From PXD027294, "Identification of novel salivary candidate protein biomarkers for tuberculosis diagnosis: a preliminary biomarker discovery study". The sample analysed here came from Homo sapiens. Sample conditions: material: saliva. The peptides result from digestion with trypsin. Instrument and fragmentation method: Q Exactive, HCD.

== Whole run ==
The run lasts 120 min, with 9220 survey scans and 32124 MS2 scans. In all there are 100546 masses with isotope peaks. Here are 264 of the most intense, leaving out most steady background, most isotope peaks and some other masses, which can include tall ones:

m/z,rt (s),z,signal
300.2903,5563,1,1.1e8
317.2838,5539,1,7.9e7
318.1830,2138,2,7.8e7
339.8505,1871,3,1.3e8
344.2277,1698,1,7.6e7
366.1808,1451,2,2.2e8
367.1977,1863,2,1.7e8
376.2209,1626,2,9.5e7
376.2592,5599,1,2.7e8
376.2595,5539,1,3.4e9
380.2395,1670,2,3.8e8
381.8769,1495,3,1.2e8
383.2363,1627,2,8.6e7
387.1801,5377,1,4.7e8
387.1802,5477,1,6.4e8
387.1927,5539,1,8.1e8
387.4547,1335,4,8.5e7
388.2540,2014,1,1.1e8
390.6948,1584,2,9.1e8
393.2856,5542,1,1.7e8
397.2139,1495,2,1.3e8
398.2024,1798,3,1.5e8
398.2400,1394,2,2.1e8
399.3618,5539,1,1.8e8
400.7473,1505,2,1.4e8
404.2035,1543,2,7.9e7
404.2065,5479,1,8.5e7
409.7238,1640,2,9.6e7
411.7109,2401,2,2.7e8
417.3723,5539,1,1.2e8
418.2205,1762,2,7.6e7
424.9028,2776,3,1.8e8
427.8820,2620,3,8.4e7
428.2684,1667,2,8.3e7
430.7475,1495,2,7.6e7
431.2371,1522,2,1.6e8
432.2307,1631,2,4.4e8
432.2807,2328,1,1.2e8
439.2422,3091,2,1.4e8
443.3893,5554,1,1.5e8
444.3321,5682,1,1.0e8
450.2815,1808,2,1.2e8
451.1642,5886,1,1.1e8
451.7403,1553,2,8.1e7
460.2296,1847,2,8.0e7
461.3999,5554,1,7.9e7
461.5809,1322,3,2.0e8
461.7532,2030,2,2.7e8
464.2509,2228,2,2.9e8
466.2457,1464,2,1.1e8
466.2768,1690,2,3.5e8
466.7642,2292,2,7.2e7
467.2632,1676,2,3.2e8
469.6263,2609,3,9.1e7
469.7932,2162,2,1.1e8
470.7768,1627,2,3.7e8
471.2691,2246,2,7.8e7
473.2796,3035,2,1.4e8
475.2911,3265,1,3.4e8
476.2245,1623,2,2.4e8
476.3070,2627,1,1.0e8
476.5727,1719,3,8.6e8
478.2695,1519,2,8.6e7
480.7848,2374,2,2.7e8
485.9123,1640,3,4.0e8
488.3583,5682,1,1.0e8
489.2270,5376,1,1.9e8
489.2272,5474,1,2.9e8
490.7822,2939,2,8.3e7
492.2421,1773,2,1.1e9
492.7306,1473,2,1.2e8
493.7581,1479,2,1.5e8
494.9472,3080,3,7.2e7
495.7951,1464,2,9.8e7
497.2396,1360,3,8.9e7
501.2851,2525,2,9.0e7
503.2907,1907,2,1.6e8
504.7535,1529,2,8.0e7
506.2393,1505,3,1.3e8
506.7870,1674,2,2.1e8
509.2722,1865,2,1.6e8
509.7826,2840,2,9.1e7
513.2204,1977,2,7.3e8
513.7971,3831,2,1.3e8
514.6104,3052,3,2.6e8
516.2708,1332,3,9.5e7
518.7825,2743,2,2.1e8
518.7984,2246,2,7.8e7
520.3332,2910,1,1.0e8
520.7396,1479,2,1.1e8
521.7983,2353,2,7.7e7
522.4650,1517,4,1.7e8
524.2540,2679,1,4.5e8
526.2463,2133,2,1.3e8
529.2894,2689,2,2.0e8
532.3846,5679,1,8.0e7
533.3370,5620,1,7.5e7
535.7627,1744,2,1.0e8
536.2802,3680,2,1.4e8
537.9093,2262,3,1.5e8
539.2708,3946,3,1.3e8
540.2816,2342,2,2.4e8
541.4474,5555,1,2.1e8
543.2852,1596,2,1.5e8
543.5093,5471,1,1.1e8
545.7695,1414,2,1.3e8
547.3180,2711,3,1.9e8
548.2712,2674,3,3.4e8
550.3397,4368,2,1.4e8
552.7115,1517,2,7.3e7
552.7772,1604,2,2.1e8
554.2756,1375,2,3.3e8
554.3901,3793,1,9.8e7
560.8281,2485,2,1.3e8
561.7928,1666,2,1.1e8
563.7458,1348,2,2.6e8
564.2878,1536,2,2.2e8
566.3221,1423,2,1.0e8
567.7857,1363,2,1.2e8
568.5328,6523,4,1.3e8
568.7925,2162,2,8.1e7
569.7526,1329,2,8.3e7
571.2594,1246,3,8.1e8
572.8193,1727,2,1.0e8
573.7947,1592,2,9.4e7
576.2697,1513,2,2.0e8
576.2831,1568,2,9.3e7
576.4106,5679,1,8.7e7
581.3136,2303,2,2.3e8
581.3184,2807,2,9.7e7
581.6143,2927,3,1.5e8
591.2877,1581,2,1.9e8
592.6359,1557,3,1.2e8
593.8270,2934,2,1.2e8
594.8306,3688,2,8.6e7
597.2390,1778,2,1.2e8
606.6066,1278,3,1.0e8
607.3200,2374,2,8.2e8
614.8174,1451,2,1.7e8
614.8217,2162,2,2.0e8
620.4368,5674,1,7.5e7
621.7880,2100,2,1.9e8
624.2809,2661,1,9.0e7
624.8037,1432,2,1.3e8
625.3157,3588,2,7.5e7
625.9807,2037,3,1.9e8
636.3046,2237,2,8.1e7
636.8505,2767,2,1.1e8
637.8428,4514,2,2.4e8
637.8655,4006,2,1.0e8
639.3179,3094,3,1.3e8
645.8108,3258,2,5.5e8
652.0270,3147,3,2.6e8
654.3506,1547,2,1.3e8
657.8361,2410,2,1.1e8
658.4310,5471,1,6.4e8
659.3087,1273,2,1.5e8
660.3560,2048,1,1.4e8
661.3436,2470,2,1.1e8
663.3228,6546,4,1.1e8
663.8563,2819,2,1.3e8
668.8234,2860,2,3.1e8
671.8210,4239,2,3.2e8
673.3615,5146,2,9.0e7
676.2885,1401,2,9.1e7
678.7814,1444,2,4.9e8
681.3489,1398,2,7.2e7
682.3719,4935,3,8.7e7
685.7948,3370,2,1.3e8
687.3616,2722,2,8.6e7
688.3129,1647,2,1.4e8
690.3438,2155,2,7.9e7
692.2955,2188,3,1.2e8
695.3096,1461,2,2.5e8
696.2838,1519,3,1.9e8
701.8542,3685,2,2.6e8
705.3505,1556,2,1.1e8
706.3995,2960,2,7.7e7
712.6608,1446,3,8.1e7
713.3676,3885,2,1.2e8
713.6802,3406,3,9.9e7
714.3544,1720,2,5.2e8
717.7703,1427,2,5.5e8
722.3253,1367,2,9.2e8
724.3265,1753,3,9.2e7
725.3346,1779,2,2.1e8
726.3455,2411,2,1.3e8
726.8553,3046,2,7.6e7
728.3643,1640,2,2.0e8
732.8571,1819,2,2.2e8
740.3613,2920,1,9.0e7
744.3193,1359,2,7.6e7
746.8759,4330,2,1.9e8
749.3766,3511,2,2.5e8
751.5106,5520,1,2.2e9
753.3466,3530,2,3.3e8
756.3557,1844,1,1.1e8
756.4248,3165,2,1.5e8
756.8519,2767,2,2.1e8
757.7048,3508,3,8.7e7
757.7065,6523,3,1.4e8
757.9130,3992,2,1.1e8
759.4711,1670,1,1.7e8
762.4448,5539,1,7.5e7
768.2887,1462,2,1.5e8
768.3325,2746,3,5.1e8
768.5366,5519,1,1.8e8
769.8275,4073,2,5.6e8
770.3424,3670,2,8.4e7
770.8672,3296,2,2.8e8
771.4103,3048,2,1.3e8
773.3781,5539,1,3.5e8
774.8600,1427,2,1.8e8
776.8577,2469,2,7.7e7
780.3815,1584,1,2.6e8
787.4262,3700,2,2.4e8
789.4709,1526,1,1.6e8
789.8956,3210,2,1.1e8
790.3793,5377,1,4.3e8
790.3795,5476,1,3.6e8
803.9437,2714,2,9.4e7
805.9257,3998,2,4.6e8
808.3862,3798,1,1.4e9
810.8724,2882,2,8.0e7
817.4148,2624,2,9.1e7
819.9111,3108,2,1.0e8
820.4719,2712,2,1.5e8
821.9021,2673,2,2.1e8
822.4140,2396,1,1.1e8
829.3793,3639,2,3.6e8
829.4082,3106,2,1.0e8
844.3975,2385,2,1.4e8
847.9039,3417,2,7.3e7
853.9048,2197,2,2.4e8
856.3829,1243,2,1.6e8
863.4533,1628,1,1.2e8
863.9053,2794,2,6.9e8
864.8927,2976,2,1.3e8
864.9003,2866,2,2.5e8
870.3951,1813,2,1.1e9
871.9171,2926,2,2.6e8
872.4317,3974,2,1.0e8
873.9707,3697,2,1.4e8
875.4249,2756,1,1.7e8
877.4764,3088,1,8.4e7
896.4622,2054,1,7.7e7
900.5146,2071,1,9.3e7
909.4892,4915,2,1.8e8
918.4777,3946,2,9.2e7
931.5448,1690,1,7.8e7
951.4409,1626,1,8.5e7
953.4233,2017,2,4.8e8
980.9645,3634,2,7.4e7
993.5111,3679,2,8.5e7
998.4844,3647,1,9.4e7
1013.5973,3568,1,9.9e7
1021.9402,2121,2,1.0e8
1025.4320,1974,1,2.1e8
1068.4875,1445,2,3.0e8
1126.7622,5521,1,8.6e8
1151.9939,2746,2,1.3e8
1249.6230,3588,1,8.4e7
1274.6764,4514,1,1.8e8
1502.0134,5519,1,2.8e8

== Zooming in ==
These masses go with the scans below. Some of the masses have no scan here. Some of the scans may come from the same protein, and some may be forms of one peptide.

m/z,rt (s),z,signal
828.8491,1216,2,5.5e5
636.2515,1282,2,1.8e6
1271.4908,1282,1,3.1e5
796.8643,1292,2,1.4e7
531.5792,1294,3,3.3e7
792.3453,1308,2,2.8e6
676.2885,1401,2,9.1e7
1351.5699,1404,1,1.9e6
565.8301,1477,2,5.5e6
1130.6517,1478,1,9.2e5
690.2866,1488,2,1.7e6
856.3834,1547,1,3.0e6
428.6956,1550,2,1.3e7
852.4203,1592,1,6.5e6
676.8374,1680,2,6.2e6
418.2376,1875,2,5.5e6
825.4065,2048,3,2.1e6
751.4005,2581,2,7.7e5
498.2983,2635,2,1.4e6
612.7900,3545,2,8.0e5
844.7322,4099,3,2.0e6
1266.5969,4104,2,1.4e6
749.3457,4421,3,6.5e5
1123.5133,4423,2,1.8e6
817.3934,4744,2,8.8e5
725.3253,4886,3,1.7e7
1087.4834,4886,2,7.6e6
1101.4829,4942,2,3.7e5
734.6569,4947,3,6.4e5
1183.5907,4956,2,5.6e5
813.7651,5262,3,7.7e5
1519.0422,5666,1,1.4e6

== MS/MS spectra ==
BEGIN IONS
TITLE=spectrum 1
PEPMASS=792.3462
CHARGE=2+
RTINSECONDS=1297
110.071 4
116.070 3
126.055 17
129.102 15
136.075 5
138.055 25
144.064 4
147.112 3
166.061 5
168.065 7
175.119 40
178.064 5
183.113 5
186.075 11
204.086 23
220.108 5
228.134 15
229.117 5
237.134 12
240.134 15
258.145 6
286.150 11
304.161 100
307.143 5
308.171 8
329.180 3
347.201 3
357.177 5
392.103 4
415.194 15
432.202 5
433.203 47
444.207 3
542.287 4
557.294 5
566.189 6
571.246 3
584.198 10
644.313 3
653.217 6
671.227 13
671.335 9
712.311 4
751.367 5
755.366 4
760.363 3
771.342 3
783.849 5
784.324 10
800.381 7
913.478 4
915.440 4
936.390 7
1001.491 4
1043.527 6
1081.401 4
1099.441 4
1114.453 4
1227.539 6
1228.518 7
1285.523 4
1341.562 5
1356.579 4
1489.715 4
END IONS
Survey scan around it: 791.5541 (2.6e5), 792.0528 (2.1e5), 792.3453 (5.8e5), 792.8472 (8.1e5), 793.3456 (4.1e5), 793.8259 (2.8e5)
Likeliest peptide: GAVEKGEELSC[Trioxidation]EER (confidence 90%)
Peak annotations: 175.119 = y1, 228.134 = b3, 229.117 = internal-VE, 240.134 = internal-EK-H2O, 258.145 = internal-EK, 286.150 = y2-H2O, 304.161 = y2, 329.180 = a4, 357.177 = b4, 415.194 = y3-H2O, 433.203 = y3, 444.207 = internal-EKGE, 542.287 = b6, 566.189 = y4-H2O, 584.198 = y4, 653.217 = y5-H2O, 671.227 = y5, 671.335 = b7, 784.324 = y6, 800.381 = b8, 913.478 = b9, 1081.401 = y9-H2O, 1099.441 = y9, 1227.539 = y10, 1356.579 = y11

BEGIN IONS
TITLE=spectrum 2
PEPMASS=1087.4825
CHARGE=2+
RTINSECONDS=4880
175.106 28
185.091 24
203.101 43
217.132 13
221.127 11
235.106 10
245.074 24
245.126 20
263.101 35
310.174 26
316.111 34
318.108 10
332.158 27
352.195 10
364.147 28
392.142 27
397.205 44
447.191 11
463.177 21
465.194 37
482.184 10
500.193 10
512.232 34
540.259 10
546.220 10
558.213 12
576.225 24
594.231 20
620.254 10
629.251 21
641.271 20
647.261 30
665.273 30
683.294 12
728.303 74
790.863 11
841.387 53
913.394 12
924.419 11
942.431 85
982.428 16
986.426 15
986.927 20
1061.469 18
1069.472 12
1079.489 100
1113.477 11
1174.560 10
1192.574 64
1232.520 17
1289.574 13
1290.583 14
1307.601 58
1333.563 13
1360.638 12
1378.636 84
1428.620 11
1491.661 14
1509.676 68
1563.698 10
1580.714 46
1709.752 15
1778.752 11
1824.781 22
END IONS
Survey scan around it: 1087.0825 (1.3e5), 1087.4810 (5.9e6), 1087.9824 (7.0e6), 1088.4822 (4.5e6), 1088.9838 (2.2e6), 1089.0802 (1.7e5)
Likeliest peptide: TTFDEAMADLHTLSEDSYK (confidence 99%)
Peak annotations: 175.106 = a2, 185.091 = b2-H2O, 203.101 = b2, 235.106 = internal-FD-CO, 245.074 = internal-DE, 263.101 = internal-FD, 310.174 = y2, 316.111 = internal-DEA, 318.108 = internal-MAD, 332.158 = b3-H2O, 352.195 = internal-LHT, 364.147 = internal-TFD, 392.142 = internal-FDE, 397.205 = y3, 463.177 = internal-FDEA, 465.194 = b4, 512.232 = y4, 576.225 = b5-H2O, 594.231 = b5, 641.271 = y5, 647.261 = b6-H2O, 665.273 = b6, 728.303 = y6, 790.863 = y14++, 841.387 = y7, 924.419 = y8-H2O, 942.431 = y8, 986.426 = y17++, 986.927 = y17++ 13C, 1079.489 = y9, 1174.560 = y10-H2O, 1192.574 = y10, 1232.520 = b11, 1290.583 = y11-NH3, 1307.601 = y11, 1333.563 = b12, 1360.638 = y12-H2O, 1378.636 = y12, 1491.661 = y13-H2O, 1509.676 = y13, 1563.698 = y14-NH3, 1580.714 = y14, 1709.752 = y15, 1824.781 = y16

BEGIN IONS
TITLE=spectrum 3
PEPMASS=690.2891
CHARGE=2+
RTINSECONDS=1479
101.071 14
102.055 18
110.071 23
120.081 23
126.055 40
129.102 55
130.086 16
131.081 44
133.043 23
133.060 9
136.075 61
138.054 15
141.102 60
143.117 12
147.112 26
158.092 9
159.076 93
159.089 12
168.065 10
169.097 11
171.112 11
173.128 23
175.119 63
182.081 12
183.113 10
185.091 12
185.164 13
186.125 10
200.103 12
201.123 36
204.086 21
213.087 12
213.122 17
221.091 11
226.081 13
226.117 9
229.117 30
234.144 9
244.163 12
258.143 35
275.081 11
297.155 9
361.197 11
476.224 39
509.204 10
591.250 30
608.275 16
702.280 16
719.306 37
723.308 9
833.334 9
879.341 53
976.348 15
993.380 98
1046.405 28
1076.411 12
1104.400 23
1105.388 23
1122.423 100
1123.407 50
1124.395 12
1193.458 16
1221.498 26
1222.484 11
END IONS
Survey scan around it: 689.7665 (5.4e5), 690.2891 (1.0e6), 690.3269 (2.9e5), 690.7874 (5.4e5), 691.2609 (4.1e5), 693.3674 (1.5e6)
Likeliest peptide: SAVENC[Carbamidomethyl]QDS[Formyl]WR (confidence 90%)
Peak annotations: 101.071 = immonium Q, 102.055 = immonium E, 131.081 = a2, 133.043 = immonium C(cam), 143.117 = internal-AV-CO, 158.092 = y1-NH3, 159.076 = b2, 159.089 = immonium W, 171.112 = internal-AV, 175.119 = y1, 201.123 = internal-VE-CO, 229.117 = internal-VE, 258.143 = b3, 275.081 = internal-NC[Carbamidomethyl], 361.197 = y2, 476.224 = y3, 591.250 = y4, 702.280 = y5-NH3, 719.306 = y5, 879.341 = y6, 976.348 = y7-NH3, 993.380 = y7, 1105.388 = y8-NH3, 1122.423 = y8, 1221.498 = y9

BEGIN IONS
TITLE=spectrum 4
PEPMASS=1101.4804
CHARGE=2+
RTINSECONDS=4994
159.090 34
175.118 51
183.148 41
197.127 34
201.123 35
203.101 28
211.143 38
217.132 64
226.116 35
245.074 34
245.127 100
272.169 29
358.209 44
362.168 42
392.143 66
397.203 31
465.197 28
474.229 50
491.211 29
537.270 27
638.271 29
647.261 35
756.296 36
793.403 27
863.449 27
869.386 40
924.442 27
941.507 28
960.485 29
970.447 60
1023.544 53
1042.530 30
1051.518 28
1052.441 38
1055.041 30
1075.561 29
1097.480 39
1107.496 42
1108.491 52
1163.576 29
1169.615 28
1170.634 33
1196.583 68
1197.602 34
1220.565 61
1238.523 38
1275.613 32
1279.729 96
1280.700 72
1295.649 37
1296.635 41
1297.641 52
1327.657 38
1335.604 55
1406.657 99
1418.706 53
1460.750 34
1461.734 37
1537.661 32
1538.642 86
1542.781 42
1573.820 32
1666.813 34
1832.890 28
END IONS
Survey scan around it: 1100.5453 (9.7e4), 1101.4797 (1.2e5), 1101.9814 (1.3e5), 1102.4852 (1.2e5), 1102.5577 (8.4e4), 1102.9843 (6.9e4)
Relative to scan 2, this peptide measures about 28.00 Da heavier. Recurring here: that scan's b2, b4 and y3. Moved by the same mass: that scan's y6 to 756.296, y7 to 869.386, y8 to 970.447, y9 to 1107.496, y10 to 1220.565.
Likeliest peptide: TTFDEAMADLHTLS[Formyl]EDSYK (confidence 85%)
Peak annotations: 203.101 = b2, 392.143 = internal-FDE, 397.203 = y3, 465.197 = b4, 647.261 = b6-H2O, 756.296 = y6, 869.386 = y7, 970.447 = y8, 1107.496 = y9, 1108.491 = y9 13C, 1220.565 = y10, 1335.604 = y11, 1406.657 = y12, 1537.661 = y13

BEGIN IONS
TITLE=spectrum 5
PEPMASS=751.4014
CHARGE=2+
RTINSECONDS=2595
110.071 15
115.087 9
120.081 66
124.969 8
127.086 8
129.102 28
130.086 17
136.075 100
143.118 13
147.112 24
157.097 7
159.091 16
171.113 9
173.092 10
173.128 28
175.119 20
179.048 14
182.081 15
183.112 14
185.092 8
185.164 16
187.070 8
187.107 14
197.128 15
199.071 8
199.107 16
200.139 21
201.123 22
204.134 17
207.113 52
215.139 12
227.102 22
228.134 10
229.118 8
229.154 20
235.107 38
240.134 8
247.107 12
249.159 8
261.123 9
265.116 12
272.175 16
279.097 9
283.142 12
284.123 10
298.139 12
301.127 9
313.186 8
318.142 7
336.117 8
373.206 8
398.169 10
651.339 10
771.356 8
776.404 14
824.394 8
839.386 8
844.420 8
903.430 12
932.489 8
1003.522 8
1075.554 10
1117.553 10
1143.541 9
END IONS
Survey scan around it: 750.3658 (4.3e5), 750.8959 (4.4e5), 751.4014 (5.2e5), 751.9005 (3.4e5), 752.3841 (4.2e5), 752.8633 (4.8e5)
Likeliest peptide: QVRTIVEEVQDGK selected as M+1 (confidence 50%) / Q[Deamidated]VRTIVEEVQDGK (confidence 10%)
The extra dalton could be deamidation or an isotope peak.
Peak annotations for the first candidate: 129.102 = y1-H2O, 130.086 = y1-NH3, 147.112 = y1, 187.107 = y2-NH3, 200.139 = a2, 204.134 = y2, 228.134 = b2, 903.430 = y8

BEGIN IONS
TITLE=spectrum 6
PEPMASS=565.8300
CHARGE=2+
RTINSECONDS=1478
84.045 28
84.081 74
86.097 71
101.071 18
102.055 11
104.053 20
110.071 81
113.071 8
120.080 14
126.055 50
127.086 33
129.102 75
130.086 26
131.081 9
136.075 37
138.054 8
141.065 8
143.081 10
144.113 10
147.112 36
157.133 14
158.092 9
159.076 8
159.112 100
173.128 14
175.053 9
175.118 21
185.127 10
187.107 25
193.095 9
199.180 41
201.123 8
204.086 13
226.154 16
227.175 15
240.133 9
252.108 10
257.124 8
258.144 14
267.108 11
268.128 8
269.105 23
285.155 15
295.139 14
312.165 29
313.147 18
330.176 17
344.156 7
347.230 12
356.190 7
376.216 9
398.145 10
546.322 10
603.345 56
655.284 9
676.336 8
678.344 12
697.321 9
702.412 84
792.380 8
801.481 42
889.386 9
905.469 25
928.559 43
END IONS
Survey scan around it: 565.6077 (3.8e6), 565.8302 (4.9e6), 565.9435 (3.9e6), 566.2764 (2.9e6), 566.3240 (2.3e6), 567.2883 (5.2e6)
Likeliest peptide: GTK[Carbamyl]VVGAQSLK (confidence 90%)
Peak annotations: 84.045 = immonium Q-NH3, 84.081 = immonium K-NH3, 86.097 = immonium L/I, 101.071 = immonium Q, 129.102 = y1-H2O, 130.086 = y1-NH3, 131.081 = a2, 141.065 = b2-H2O, 147.112 = y1, 159.076 = b2, 257.124 = internal-GAQ, 312.165 = b3-H2O, 313.147 = b3-NH3, 330.176 = b3, 344.156 = internal-GAQS, 347.230 = y3, 356.190 = internal-VGAQ, 546.322 = y5, 603.345 = y6, 702.412 = y7, 801.481 = y8

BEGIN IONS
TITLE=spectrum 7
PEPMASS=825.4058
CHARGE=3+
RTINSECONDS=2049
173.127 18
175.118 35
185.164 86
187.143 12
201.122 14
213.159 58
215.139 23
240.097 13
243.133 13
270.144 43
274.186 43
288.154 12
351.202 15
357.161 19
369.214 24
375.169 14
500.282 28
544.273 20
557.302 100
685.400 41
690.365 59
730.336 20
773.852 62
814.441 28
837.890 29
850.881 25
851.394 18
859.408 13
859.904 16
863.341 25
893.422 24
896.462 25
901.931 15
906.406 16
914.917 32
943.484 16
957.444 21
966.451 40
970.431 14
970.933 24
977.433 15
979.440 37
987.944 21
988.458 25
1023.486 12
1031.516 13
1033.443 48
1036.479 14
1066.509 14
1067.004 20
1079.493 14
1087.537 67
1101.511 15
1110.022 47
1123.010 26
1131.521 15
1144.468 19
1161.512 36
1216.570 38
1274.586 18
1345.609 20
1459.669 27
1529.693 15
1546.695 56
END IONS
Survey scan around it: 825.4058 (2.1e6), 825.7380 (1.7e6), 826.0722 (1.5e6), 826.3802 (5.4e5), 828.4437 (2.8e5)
Likeliest peptide: no peptide assigned

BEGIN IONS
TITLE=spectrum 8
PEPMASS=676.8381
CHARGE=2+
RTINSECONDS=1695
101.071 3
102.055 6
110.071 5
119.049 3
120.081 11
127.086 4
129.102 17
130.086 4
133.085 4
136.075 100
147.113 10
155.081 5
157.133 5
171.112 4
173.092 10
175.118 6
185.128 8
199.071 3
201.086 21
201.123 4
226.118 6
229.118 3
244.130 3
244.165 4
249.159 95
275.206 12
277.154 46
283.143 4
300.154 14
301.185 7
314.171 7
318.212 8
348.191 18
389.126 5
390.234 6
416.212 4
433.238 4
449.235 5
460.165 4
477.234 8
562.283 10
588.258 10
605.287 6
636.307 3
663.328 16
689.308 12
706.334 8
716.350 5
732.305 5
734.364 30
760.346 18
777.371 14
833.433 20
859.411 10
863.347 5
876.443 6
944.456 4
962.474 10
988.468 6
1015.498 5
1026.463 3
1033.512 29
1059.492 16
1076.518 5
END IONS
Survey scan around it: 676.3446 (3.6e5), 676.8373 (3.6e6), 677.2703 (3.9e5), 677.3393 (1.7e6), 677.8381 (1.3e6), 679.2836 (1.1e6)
Likeliest peptide: YLAEVATGDDK[Carbamyl]K (confidence 85%)
Peak annotations: 102.055 = immonium E, 129.102 = y1-H2O, 130.086 = y1-NH3, 136.075 = immonium Y, 147.113 = y1, 155.081 = internal-AT-H2O, 157.133 = internal-LA-CO, 171.112 = internal-VA, 173.092 = internal-AT, 185.128 = internal-LA, 201.086 = internal-AE, 201.123 = internal-EV-CO, 229.118 = internal-EV, 249.159 = a2, 277.154 = b2, 300.154 = internal-AEV, 301.185 = y2-NH3, 314.171 = internal-LAE, 318.212 = y2, 348.191 = b3, 389.126 = internal-TGDD, 416.212 = y3-NH3, 433.238 = y3, 449.235 = a4, 477.234 = b4, 588.258 = y5-NH3, 605.287 = y5, 689.308 = y6-NH3, 706.334 = y6, 760.346 = y7-NH3, 777.371 = y7, 859.411 = y8-NH3, 876.443 = y8, 1059.492 = y10-NH3, 1076.518 = y10

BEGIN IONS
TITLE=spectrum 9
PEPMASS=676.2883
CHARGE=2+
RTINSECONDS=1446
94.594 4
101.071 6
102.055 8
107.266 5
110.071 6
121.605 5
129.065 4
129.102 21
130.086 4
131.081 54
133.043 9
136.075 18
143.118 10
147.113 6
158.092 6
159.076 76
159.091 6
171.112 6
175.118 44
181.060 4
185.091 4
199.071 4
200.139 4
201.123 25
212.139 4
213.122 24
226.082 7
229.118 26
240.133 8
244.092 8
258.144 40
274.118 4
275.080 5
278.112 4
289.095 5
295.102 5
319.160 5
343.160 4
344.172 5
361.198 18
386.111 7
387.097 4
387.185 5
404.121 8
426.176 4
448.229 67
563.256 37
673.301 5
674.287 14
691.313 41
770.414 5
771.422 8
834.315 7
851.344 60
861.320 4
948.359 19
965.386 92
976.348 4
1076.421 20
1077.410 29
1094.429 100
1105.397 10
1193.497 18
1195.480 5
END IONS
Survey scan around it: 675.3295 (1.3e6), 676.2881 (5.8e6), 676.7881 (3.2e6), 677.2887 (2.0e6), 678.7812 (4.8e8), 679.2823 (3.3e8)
Against scan 3, this peptide measures about 28.00 Da lighter. Shared peaks include scan 3's b2, b3, y1 and y2. Shifted by that mass: that scan's y3 to 448.229, y4 to 563.256, y5 to 691.313, y6 to 851.344, y7 to 965.386.
Likeliest peptide: SAVENC[Carbamidomethyl]QDSWR (confidence 99%)
Peak annotations: 101.071 = immonium Q, 102.055 = immonium E, 131.081 = a2, 133.043 = immonium C(cam), 143.118 = internal-AV-CO, 158.092 = y1-NH3, 159.076 = b2, 159.091 = immonium W, 171.112 = internal-AV, 175.118 = y1, 201.123 = internal-VE-CO, 226.082 = internal-EN-H2O, 229.118 = internal-VE, 240.133 = b3-H2O, 244.092 = internal-EN, 258.144 = b3, 274.118 = internal-SW, 275.080 = internal-NC[Carbamidomethyl], 289.095 = internal-C[Carbamidomethyl]Q, 343.160 = internal-VEN, 344.172 = y2-NH3, 361.198 = y2, 386.111 = internal-ENC[Carbamidomethyl]-H2O, 387.185 = b4, 404.121 = internal-ENC[Carbamidomethyl], 426.176 = y6++, 448.229 = y3, 563.256 = y4, 673.301 = y5-H2O, 674.287 = y5-NH3, 691.313 = y5, 834.315 = y6-NH3, 851.344 = y6, 948.359 = y7-NH3, 965.386 = y7, 1076.421 = y8-H2O, 1077.410 = y8-NH3, 1094.429 = y8, 1193.497 = y9

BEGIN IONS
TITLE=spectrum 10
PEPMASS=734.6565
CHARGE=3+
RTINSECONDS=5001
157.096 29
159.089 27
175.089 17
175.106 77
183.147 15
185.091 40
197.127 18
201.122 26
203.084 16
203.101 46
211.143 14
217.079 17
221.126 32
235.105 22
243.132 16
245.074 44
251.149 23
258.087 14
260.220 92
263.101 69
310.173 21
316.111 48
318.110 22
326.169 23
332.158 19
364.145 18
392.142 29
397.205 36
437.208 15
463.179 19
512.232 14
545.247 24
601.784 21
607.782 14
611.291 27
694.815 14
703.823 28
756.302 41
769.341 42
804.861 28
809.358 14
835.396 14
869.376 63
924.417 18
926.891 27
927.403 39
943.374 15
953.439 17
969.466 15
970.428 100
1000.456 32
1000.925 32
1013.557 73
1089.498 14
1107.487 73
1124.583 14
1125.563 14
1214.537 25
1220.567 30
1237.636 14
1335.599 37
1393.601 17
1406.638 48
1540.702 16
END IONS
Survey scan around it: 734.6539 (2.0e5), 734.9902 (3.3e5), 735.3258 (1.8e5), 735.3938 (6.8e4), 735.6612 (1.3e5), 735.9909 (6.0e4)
The same neutral mass as scan 4, at another charge and at about the same time. Shared peaks include scan 4's y3, y6, y7, y8, y9, y10, y11 and y12.
Likeliest peptide: TTFDEAMADLHTLS[Formyl]EDSYK (confidence 85%)
Peak annotations: 175.089 = internal-AM-CO, 175.106 = a2, 185.091 = b2-H2O, 203.084 = internal-AM, 203.101 = b2, 217.079 = internal-DE-CO, 235.105 = internal-FD-CO, 245.074 = internal-DE, 251.149 = internal-LH, 263.101 = internal-FD, 310.173 = y2, 316.111 = internal-DEA, 318.110 = internal-MAD, 332.158 = b3-H2O, 364.145 = internal-TFD, 392.142 = internal-FDE, 397.205 = y3, 437.208 = internal-ADLH, 463.179 = internal-FDEA, 512.232 = y4, 545.247 = y9-H2O++, 601.784 = y10-H2O++, 694.815 = y12-H2O++, 703.823 = y12++, 756.302 = y6, 769.341 = y13++, 804.861 = y14++, 869.376 = y7, 926.891 = y16++, 970.428 = y8, 1107.487 = y9, 1220.567 = y10, 1335.599 = y11, 1406.638 = y12

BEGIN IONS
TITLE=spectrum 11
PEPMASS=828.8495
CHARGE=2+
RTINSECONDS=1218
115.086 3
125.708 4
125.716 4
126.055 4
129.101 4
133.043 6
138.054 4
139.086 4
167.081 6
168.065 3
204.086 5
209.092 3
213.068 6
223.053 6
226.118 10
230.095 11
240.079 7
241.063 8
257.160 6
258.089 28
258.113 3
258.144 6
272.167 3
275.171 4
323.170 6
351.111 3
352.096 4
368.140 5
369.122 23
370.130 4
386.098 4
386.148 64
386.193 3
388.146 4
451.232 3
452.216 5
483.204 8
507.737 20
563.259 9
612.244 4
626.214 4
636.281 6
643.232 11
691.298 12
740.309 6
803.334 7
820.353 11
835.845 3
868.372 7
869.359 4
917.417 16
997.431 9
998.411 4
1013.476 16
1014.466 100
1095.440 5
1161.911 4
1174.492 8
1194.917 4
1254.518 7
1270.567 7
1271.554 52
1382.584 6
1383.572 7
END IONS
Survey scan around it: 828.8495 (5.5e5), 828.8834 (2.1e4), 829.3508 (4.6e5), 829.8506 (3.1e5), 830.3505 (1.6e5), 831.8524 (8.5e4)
Likeliest peptide: C[Carbamidomethyl]PQPC[Carbamidomethyl]PPQQ[Deamidated]C[Carbamidomethyl]QQK (confidence 75%) / C[Carbamidomethyl]PQPC[Carbamidomethyl]PPQ[Deamidated]QC[Carbamidomethyl]QQK (confidence 20%)
Too few site-determining ions to place the modification firmly.
Peak annotations for the first candidate: 129.101 = y1-H2O, 133.043 = a1, 226.118 = internal-PQ, 230.095 = a2, 240.079 = b2-H2O, 257.160 = y2-H2O, 258.089 = b2, 258.144 = y2-NH3, 275.171 = y2, 323.170 = internal-PQP, 368.140 = b3-H2O, 369.122 = b3-NH3, 386.148 = b3, 452.216 = internal-PPQQ[Deamidated], 483.204 = b4, 507.737 = y8++, 563.259 = y4, 612.244 = internal-PPQQ[Deamidated]C[Carbamidomethyl], 626.214 = b5-NH3, 636.281 = y10++, 643.232 = b5, 740.309 = y12-NH3++, 803.334 = y6-NH3, 820.353 = y6, 917.417 = y7, 997.431 = y8-NH3, 1014.466 = y8, 1174.492 = y9, 1254.518 = y10-NH3, 1271.554 = y10, 1382.584 = y11-NH3

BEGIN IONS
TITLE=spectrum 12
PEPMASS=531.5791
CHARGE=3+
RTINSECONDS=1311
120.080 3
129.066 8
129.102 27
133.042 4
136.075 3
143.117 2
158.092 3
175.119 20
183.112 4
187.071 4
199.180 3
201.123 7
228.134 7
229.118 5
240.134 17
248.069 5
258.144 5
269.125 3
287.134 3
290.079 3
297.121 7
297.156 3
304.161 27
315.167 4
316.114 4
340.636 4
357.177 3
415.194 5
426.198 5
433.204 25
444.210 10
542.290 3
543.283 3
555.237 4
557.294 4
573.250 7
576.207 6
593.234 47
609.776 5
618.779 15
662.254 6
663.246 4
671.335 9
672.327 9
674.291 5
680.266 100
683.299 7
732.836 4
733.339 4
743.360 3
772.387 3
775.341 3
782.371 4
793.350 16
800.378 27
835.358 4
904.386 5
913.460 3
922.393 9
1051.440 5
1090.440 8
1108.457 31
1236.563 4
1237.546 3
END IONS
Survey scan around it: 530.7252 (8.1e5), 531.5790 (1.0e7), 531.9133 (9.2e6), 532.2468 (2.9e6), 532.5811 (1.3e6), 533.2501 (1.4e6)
Relative to scan 1, the neutral mass is about 9.04 Da heavier. The peaks in common include scan 1's b4, b6, b7, b8, b9, y1, y2 and y3. Shifted by that mass: that scan's y4 to 593.234, y5 to 680.266, y6 to 793.350, y9 to 1108.457.
Likeliest peptide: GAVEKGEELSC[Carbamidomethyl]EER (confidence 99%)
Peak annotations: 129.066 = b2, 133.042 = immonium C(cam), 158.092 = y1-NH3, 175.119 = y1, 183.112 = internal-LS-H2O, 187.071 = internal-GE, 201.123 = internal-LS, 228.134 = b3, 229.118 = internal-VE, 240.134 = internal-EK-H2O, 248.069 = internal-SC[Carbamidomethyl], 258.144 = internal-EK, 287.134 = y2-NH3, 290.079 = internal-C[Carbamidomethyl]E, 297.121 = y4++, 297.156 = internal-EKG-H2O, 304.161 = y2, 315.167 = internal-EKG, 316.114 = internal-GEE, 340.636 = y5++, 357.177 = b4, 415.194 = y3-H2O, 433.204 = y3, 444.210 = internal-EKGE, 542.290 = b6, 576.207 = y4-NH3, 593.234 = y4, 609.776 = y10-H2O++, 618.779 = y10++, 662.254 = y5-H2O, 663.246 = y5-NH3, 671.335 = b7, 674.291 = y11-H2O++, 680.266 = y5, 683.299 = y11++, 732.836 = y12++, 733.339 = y12++ 13C, 772.387 = a8, 775.341 = y6-H2O, 782.371 = b8-H2O, 793.350 = y6, 800.378 = b8, 904.386 = y7-H2O, 913.460 = b9, 922.393 = y7, 1051.440 = y8, 1090.440 = y9-H2O, 1108.457 = y9

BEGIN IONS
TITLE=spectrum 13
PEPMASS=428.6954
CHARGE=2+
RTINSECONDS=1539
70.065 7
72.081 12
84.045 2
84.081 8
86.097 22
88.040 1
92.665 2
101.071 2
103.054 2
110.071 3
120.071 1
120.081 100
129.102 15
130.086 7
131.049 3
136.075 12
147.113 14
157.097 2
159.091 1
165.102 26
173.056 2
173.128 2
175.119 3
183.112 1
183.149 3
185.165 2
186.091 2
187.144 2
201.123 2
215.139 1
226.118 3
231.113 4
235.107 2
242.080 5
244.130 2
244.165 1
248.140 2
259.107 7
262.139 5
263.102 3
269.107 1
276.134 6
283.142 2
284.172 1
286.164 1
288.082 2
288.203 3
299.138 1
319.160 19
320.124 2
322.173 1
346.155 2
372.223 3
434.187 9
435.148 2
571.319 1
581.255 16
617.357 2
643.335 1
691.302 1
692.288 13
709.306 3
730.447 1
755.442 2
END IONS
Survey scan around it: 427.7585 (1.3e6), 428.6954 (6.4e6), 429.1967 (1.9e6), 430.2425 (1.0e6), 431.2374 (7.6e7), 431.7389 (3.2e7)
Likeliest peptide: FQFDGDK (confidence 99%)
Peak annotations: 84.045 = immonium Q-NH3, 84.081 = immonium K-NH3, 88.040 = immonium D, 101.071 = immonium Q, 120.081 = immonium F, 129.102 = y1-H2O, 130.086 = y1-NH3, 147.113 = y1, 173.056 = internal-DG, 235.107 = internal-FD-CO, 244.130 = y2-H2O, 248.140 = a2, 259.107 = b2-NH3, 262.139 = y2, 263.102 = internal-FD, 276.134 = b2, 288.082 = internal-DGD, 319.160 = y3, 320.124 = internal-FDG, 346.155 = y6-H2O++, 434.187 = y4, 435.148 = internal-FDGD, 581.255 = y5, 691.302 = y6-H2O, 692.288 = y6-NH3, 709.306 = y6

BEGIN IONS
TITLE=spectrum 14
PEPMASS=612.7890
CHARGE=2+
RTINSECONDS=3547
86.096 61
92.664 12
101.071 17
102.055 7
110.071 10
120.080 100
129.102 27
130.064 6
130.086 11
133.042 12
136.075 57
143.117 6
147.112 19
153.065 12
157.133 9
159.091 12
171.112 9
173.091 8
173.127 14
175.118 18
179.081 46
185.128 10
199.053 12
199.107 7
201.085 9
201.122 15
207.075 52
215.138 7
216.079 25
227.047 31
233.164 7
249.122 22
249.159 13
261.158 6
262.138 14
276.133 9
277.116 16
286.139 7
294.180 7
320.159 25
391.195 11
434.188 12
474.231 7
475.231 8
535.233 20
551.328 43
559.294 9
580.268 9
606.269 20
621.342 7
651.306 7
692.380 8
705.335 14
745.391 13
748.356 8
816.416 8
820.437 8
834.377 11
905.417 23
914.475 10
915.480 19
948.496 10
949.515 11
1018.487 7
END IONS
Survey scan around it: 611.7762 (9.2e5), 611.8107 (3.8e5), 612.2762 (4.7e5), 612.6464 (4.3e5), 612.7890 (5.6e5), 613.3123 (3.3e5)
Likeliest peptide: [Carbamyl]-YLAEVATGDDK (confidence 90%)
Peak annotations: 86.096 = immonium L/I, 102.055 = immonium E, 129.102 = y1-H2O, 130.086 = y1-NH3, 136.075 = immonium Y, 147.112 = y1, 179.081 = a1, 207.075 = b1, 262.138 = y2, 320.159 = b2, 391.195 = b3, 434.188 = y4, 535.233 = y5, 606.269 = y6, 705.335 = y7, 834.377 = y8, 905.417 = y9

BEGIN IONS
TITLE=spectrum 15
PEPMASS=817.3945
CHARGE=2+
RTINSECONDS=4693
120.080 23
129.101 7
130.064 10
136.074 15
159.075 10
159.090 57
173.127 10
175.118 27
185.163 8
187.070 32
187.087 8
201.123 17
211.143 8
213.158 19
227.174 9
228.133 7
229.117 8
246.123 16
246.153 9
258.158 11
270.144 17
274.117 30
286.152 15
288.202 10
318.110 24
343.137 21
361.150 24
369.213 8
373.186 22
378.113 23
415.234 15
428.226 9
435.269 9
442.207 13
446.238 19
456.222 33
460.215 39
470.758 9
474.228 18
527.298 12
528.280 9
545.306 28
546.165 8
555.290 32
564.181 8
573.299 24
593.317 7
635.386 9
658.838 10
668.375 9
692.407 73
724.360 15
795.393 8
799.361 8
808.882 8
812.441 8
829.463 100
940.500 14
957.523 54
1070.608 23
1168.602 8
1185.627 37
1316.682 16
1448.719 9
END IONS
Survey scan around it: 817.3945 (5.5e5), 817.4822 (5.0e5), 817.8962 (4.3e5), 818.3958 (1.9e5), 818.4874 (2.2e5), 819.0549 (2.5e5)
Likeliest peptide: GEMMDLQHGSLFLR (confidence 99%)
Peak annotations: 120.080 = immonium F, 159.075 = a2, 173.127 = internal-SL-CO, 175.118 = y1, 187.070 = b2, 201.123 = internal-SL, 229.117 = internal-DL, 288.202 = y2, 318.110 = b3, 378.113 = internal-MMD, 415.234 = y7++, 435.269 = y3, 470.758 = y8-NH3++, 527.298 = y9-NH3++, 546.165 = b5-H2O, 564.181 = b5, 593.317 = y10++, 635.386 = y5, 658.838 = y11++, 692.407 = y6, 724.360 = y12++, 808.882 = parent-NH3++, 812.441 = y7-NH3, 829.463 = y7, 940.500 = y8-NH3, 957.523 = y8, 1070.608 = y9, 1168.602 = y10-NH3, 1185.627 = y10, 1316.682 = y11

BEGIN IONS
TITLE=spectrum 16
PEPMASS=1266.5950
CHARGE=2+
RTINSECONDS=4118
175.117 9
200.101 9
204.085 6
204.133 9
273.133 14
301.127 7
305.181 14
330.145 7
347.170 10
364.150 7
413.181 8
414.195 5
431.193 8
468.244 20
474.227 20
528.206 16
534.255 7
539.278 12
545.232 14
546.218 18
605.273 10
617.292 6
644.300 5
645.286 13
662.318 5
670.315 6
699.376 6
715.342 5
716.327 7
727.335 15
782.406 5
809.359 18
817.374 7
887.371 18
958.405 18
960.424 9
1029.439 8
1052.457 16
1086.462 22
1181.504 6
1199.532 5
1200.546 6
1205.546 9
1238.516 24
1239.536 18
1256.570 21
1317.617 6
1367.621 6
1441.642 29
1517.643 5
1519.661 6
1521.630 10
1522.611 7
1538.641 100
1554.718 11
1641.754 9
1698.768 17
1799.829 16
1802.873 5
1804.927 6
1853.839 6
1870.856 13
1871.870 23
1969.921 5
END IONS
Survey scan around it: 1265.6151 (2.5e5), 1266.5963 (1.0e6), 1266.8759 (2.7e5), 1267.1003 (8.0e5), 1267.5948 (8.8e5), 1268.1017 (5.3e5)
Likeliest peptide: QAFTDVATGSLGQGLGAAC[Carbamidomethyl]GMAYTGK (confidence 99%)
Peak annotations: 200.101 = b2, 204.133 = y2, 305.181 = y3, 330.145 = b3-NH3, 347.170 = b3, 364.150 = internal-FTD, 431.193 = b4-NH3, 468.244 = y4, 539.278 = y5, 545.232 = b5-H2O, 546.218 = b5-NH3, 644.300 = b6-H2O, 645.286 = b6-NH3, 662.318 = b6, 670.315 = y6, 715.342 = b7-H2O, 716.327 = b7-NH3, 727.335 = y7, 817.374 = b8-NH3, 887.371 = y8, 958.405 = y9, 960.424 = b10-H2O, 1029.439 = y10, 1086.462 = y11, 1199.532 = y12, 1239.536 = y13-NH3, 1256.570 = y13, 1367.621 = y14-NH3, 1441.642 = y15, 1554.718 = y16, 1641.754 = y17, 1698.768 = y18, 1799.829 = y19, 1853.839 = y20-NH3, 1870.856 = y20, 1871.870 = y20 13C, 1969.921 = y21

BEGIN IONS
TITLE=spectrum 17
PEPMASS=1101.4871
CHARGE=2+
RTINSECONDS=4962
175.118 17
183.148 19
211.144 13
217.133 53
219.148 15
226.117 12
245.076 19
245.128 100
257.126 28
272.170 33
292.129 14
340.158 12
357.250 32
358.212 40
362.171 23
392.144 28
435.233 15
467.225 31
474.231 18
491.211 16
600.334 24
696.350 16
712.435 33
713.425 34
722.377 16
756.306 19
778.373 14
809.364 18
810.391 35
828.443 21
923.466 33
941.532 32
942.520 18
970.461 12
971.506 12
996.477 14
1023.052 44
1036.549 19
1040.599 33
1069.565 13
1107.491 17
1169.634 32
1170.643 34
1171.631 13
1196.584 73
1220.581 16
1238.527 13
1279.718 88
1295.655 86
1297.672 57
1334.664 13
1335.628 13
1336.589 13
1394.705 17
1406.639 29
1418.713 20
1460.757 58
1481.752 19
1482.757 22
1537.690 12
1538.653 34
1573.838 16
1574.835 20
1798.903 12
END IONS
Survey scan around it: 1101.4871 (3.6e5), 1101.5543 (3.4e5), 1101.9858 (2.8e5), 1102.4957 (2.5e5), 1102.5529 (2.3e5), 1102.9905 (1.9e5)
Likeliest peptide: TTFDEAMADLHTLSEDSYK[Formyl] (confidence 40%)
Peak annotations: 756.306 = y6, 1107.491 = y9, 1220.581 = y10, 1335.628 = y11, 1406.639 = y12, 1537.690 = y13

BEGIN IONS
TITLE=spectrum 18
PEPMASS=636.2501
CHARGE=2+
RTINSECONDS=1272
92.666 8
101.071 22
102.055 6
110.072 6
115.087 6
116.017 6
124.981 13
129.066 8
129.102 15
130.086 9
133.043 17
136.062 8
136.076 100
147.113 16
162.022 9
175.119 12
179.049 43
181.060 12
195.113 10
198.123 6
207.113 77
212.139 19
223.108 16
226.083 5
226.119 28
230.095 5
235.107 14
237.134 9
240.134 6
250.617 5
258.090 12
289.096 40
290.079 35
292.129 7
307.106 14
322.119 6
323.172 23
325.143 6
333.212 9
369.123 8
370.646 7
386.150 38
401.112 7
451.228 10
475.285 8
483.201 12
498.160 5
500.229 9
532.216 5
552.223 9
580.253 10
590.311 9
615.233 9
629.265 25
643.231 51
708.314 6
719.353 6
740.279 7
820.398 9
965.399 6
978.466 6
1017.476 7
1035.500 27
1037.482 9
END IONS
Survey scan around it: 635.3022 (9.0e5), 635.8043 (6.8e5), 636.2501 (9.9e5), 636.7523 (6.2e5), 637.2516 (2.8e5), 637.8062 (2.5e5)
Likeliest peptide: C[Carbamidomethyl]PQPC[Carbamidomethyl]PPQQC[Carbamidomethyl] (confidence 99%)
Peak annotations: 101.071 = immonium Q, 133.043 = a1, 179.049 = y1, 230.095 = a2, 258.090 = b2, 289.096 = y2-H2O, 290.079 = y2-NH3, 307.106 = y2, 323.172 = internal-PQP, 369.123 = b3-NH3, 386.150 = b3, 451.228 = internal-PPQQ, 483.201 = b4, 532.216 = y4, 580.253 = internal-PQPC[Carbamidomethyl]P, 615.233 = a5, 629.265 = y5, 643.231 = b5, 708.314 = internal-PC[Carbamidomethyl]PPQQ, 740.279 = b6, 965.399 = b8

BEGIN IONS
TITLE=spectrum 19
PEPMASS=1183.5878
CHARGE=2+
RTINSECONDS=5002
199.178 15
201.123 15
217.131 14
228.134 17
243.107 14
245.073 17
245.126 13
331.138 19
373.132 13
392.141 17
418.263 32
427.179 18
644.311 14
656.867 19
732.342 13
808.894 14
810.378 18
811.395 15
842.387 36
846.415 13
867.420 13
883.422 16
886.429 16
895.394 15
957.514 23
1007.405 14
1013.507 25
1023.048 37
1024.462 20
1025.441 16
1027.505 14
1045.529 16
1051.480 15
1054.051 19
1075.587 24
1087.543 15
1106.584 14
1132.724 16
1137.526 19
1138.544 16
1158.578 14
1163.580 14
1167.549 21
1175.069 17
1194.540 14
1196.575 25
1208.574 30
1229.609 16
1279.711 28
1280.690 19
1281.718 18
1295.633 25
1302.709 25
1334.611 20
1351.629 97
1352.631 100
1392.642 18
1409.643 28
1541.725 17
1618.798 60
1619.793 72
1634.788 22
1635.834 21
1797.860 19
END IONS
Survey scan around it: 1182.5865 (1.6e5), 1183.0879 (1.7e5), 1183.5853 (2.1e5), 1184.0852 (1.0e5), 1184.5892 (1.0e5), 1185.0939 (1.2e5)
Likeliest peptide: NFSVFHYEIANSPEEAISLAK (confidence 80%)
Peak annotations: 201.123 = y2-NH3, 331.138 = b3-H2O, 418.263 = y4, 732.342 = b6, 808.894 = y15-H2O++, 886.429 = y16++, 895.394 = b7, 957.514 = y9, 1007.405 = b8-NH3, 1024.462 = b8, 1027.505 = y10-NH3, 1137.526 = b9, 1158.578 = y11, 1175.069 = parent-NH3++, 1208.574 = b10, 1229.609 = y12, 1392.642 = b12-NH3, 1409.643 = b12, 1634.788 = y15

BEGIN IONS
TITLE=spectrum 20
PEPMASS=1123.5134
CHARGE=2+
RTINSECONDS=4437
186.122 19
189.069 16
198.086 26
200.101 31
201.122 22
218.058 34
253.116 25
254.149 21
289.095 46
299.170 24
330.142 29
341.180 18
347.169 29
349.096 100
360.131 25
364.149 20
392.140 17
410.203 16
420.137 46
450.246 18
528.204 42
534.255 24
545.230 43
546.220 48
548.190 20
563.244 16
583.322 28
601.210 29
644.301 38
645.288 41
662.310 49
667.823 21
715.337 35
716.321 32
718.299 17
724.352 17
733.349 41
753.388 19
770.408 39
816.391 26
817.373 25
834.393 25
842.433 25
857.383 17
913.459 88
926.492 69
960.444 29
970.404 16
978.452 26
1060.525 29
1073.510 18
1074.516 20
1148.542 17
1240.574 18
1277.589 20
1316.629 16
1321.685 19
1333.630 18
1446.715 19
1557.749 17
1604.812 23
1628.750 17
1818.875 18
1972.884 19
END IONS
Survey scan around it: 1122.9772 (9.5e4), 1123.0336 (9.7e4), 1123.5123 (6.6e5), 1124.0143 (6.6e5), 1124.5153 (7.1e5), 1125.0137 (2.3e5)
Against scan 16, the neutral mass is about 286.16 Da lighter. Shared peaks include scan 16's b2, b3 and b6. Shifted by that mass: scan 16's y5 to 253.116 (y2 here), y8 to 601.210 (y5 here), y13 to 970.404 (y10 here).
Likeliest peptide: QAFTDVATGSLGQGLGAAC[Carbamidomethyl]GMAY (confidence 99%)
Peak annotations: 189.069 = internal-GM, 200.101 = b2, 201.122 = internal-SL, 218.058 = internal-C[Carbamidomethyl]G, 253.116 = y2, 289.095 = internal-AC[Carbamidomethyl]G, 299.170 = internal-LGQ, 330.142 = b3-NH3, 347.169 = b3, 349.096 = internal-C[Carbamidomethyl]GM, 360.131 = internal-GAAC[Carbamidomethyl], 364.149 = internal-FTD, 420.137 = internal-AC[Carbamidomethyl]GM, 545.230 = b5-H2O, 546.220 = b5-NH3, 563.244 = b5, 601.210 = y5, 644.301 = b6-H2O, 645.288 = b6-NH3, 662.310 = b6, 715.337 = b7-H2O, 716.321 = b7-NH3, 733.349 = b7, 816.391 = b8-H2O, 817.373 = b8-NH3, 834.393 = b8, 960.444 = b10-H2O, 970.404 = y10, 978.452 = b10, 1073.510 = b11-H2O, 1074.516 = b11-H2O 13C, 1148.542 = b12, 1333.630 = b14, 1446.715 = b15, 1557.749 = b17-NH3

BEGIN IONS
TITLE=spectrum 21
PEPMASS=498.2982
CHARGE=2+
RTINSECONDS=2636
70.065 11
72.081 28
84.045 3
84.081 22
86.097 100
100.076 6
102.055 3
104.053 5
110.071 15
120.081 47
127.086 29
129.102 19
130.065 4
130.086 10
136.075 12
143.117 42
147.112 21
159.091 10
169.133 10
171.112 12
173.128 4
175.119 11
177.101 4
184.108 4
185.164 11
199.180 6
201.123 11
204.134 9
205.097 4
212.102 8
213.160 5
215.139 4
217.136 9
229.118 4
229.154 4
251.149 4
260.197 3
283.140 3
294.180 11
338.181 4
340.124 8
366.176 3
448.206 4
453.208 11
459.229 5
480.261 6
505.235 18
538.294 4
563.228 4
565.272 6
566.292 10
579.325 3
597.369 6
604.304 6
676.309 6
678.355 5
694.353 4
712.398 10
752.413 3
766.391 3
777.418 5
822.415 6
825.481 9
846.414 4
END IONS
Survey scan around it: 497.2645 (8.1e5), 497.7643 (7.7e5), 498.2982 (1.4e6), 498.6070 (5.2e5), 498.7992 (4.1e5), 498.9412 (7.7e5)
Likeliest peptide: GLLDSHLIK (confidence 75%)
Peak annotations: 84.081 = immonium K-NH3, 86.097 = immonium L/I, 110.071 = immonium H, 129.102 = y1-H2O, 130.086 = y1-NH3, 143.117 = a2, 147.112 = y1, 171.112 = b2, 260.197 = y2, 338.181 = internal-SHL, 340.124 = internal-DSH, 453.208 = internal-LDSH, 597.369 = y5, 712.398 = y6, 825.481 = y7

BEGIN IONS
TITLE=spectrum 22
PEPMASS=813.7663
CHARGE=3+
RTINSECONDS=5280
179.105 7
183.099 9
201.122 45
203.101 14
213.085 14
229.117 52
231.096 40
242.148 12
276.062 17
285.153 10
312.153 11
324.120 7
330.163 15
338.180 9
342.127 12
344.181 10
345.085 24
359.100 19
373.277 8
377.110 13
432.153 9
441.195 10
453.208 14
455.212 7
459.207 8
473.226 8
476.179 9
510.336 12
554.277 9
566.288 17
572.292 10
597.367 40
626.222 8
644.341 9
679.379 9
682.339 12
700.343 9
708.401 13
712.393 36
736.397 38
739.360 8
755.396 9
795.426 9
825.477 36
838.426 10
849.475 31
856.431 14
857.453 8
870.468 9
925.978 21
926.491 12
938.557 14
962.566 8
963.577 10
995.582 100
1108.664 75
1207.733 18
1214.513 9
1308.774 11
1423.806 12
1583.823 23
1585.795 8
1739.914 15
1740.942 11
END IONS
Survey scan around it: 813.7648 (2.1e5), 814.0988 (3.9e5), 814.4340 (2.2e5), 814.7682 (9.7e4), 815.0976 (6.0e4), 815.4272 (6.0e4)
Likeliest peptide: VETELQGVC[Carbamidomethyl]DTVLGLLDSHLIK (confidence 99%)
Peak annotations: 201.122 = a2, 203.101 = internal-ET-CO, 213.085 = internal-ET-H2O, 229.117 = b2, 231.096 = internal-ET, 242.148 = internal-LQ, 276.062 = internal-C[Carbamidomethyl]D, 285.153 = internal-QGV, 312.153 = b3-H2O, 330.163 = b3, 338.180 = internal-SHL, 344.181 = internal-TEL, 359.100 = internal-C[Carbamidomethyl]DT-H2O, 373.277 = y3, 377.110 = internal-C[Carbamidomethyl]DT, 432.153 = internal-GVC[Carbamidomethyl]D, 441.195 = b4-H2O, 453.208 = internal-LDSH, 459.207 = b4, 476.179 = internal-VC[Carbamidomethyl]DT, 510.336 = y4, 554.277 = b5-H2O, 572.292 = b5, 597.367 = y5, 682.339 = b6-H2O, 700.343 = b6, 712.393 = y6, 739.360 = b7-H2O, 825.477 = y7, 838.426 = b8-H2O, 856.431 = b8, 870.468 = y16++, 925.978 = y17-NH3++, 938.557 = y8, 995.582 = y9, 1108.664 = y10, 1207.733 = y11, 1214.513 = b11-H2O, 1308.774 = y12, 1423.806 = y13, 1583.823 = y14, 1739.914 = y16

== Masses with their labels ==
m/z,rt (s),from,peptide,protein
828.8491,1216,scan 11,C[Carbamidomethyl]PQPC[Carbamidomethyl]PPQQ[Deamidated]C[Carbamidomethyl]QQK (site uncertain),SPRR2A (or a close relative)
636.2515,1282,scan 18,C[Carbamidomethyl]PQPC[Carbamidomethyl]PPQQC[Carbamidomethyl],SPRR2A (or a close relative)
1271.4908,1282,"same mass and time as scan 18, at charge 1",C[Carbamidomethyl]PQPC[Carbamidomethyl]PPQQC[Carbamidomethyl],SPRR2A (or a close relative)
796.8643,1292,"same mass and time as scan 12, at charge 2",GAVEKGEELSC[Carbamidomethyl]EER,SFN
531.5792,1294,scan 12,GAVEKGEELSC[Carbamidomethyl]EER,SFN
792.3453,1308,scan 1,GAVEKGEELSC[Trioxidation]EER,SFN
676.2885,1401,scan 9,SAVENC[Carbamidomethyl]QDSWR,PGD
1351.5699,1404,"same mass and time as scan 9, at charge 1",SAVENC[Carbamidomethyl]QDSWR,PGD
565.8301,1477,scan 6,GTK[Carbamyl]VVGAQSLK,PGD
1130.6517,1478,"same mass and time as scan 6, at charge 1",GTK[Carbamyl]VVGAQSLK,PGD
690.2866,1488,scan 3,SAVENC[Carbamidomethyl]QDS[Formyl]WR,PGD
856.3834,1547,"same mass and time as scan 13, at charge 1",FQFDGDK,PGD
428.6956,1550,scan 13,FQFDGDK,PGD
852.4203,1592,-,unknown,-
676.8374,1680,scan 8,YLAEVATGDDK[Carbamyl]K,SFN
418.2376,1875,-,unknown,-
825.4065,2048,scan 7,unknown,-
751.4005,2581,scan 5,QVRTIVEEVQDGK selected as M+1 (uncertain),"KRT17 (or a close relative), a contaminant, if the peptide is right"
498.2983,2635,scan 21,GLLDSHLIK (uncertain),"SFN, if the peptide is right"
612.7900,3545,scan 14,[Carbamyl]-YLAEVATGDDK,SFN
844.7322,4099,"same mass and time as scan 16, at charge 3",QAFTDVATGSLGQGLGAAC[Carbamidomethyl]GMAYTGK,TKT
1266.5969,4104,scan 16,QAFTDVATGSLGQGLGAAC[Carbamidomethyl]GMAYTGK,TKT
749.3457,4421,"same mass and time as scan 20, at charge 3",QAFTDVATGSLGQGLGAAC[Carbamidomethyl]GMAY,TKT
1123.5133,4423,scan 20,QAFTDVATGSLGQGLGAAC[Carbamidomethyl]GMAY,TKT
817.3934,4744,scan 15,GEMMDLQHGSLFLR,LDHA
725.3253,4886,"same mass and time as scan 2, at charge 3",TTFDEAMADLHTLSEDSYK,SFN
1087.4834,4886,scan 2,TTFDEAMADLHTLSEDSYK,SFN
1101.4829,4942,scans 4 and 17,TTFDEAMADLHTLS[Formyl]EDSYK,SFN
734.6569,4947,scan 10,TTFDEAMADLHTLS[Formyl]EDSYK,SFN
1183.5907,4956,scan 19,NFSVFHYEIANSPEEAISLAK (uncertain),"SFN, if the peptide is right"
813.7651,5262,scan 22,VETELQGVC[Carbamidomethyl]DTVLGLLDSHLIK,SFN
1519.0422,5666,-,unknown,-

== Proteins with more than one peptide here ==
- Scans 1, 2, 4, 8, 10, 12, 14 and 22: 5 peptides of 14-3-3 protein sigma (SFN, P31947). These scans cover residues 28-41, 88-109, 130-141 and 196-214 of its 248 residues. Scans 17, 19 and 21 may belong here too.
- Scans 3, 6, 9 and 13: 3 peptides of 6-phosphogluconate dehydrogenase, decarboxylating (PGD, P52209). These scans cover residues 49-59, 310-316 and 397-407 of its 483 residues.
- Scans 11 and 18: 2 peptides of Small proline-rich protein 2A (SPRR2A, P35326). These scans cover residues 41-53 of its 72 residues. Each could also come from a close relative.
- Scans 16 and 20: 2 peptides of Transketolase (TKT, P29401). These scans cover residues 115-140 of its 623 residues.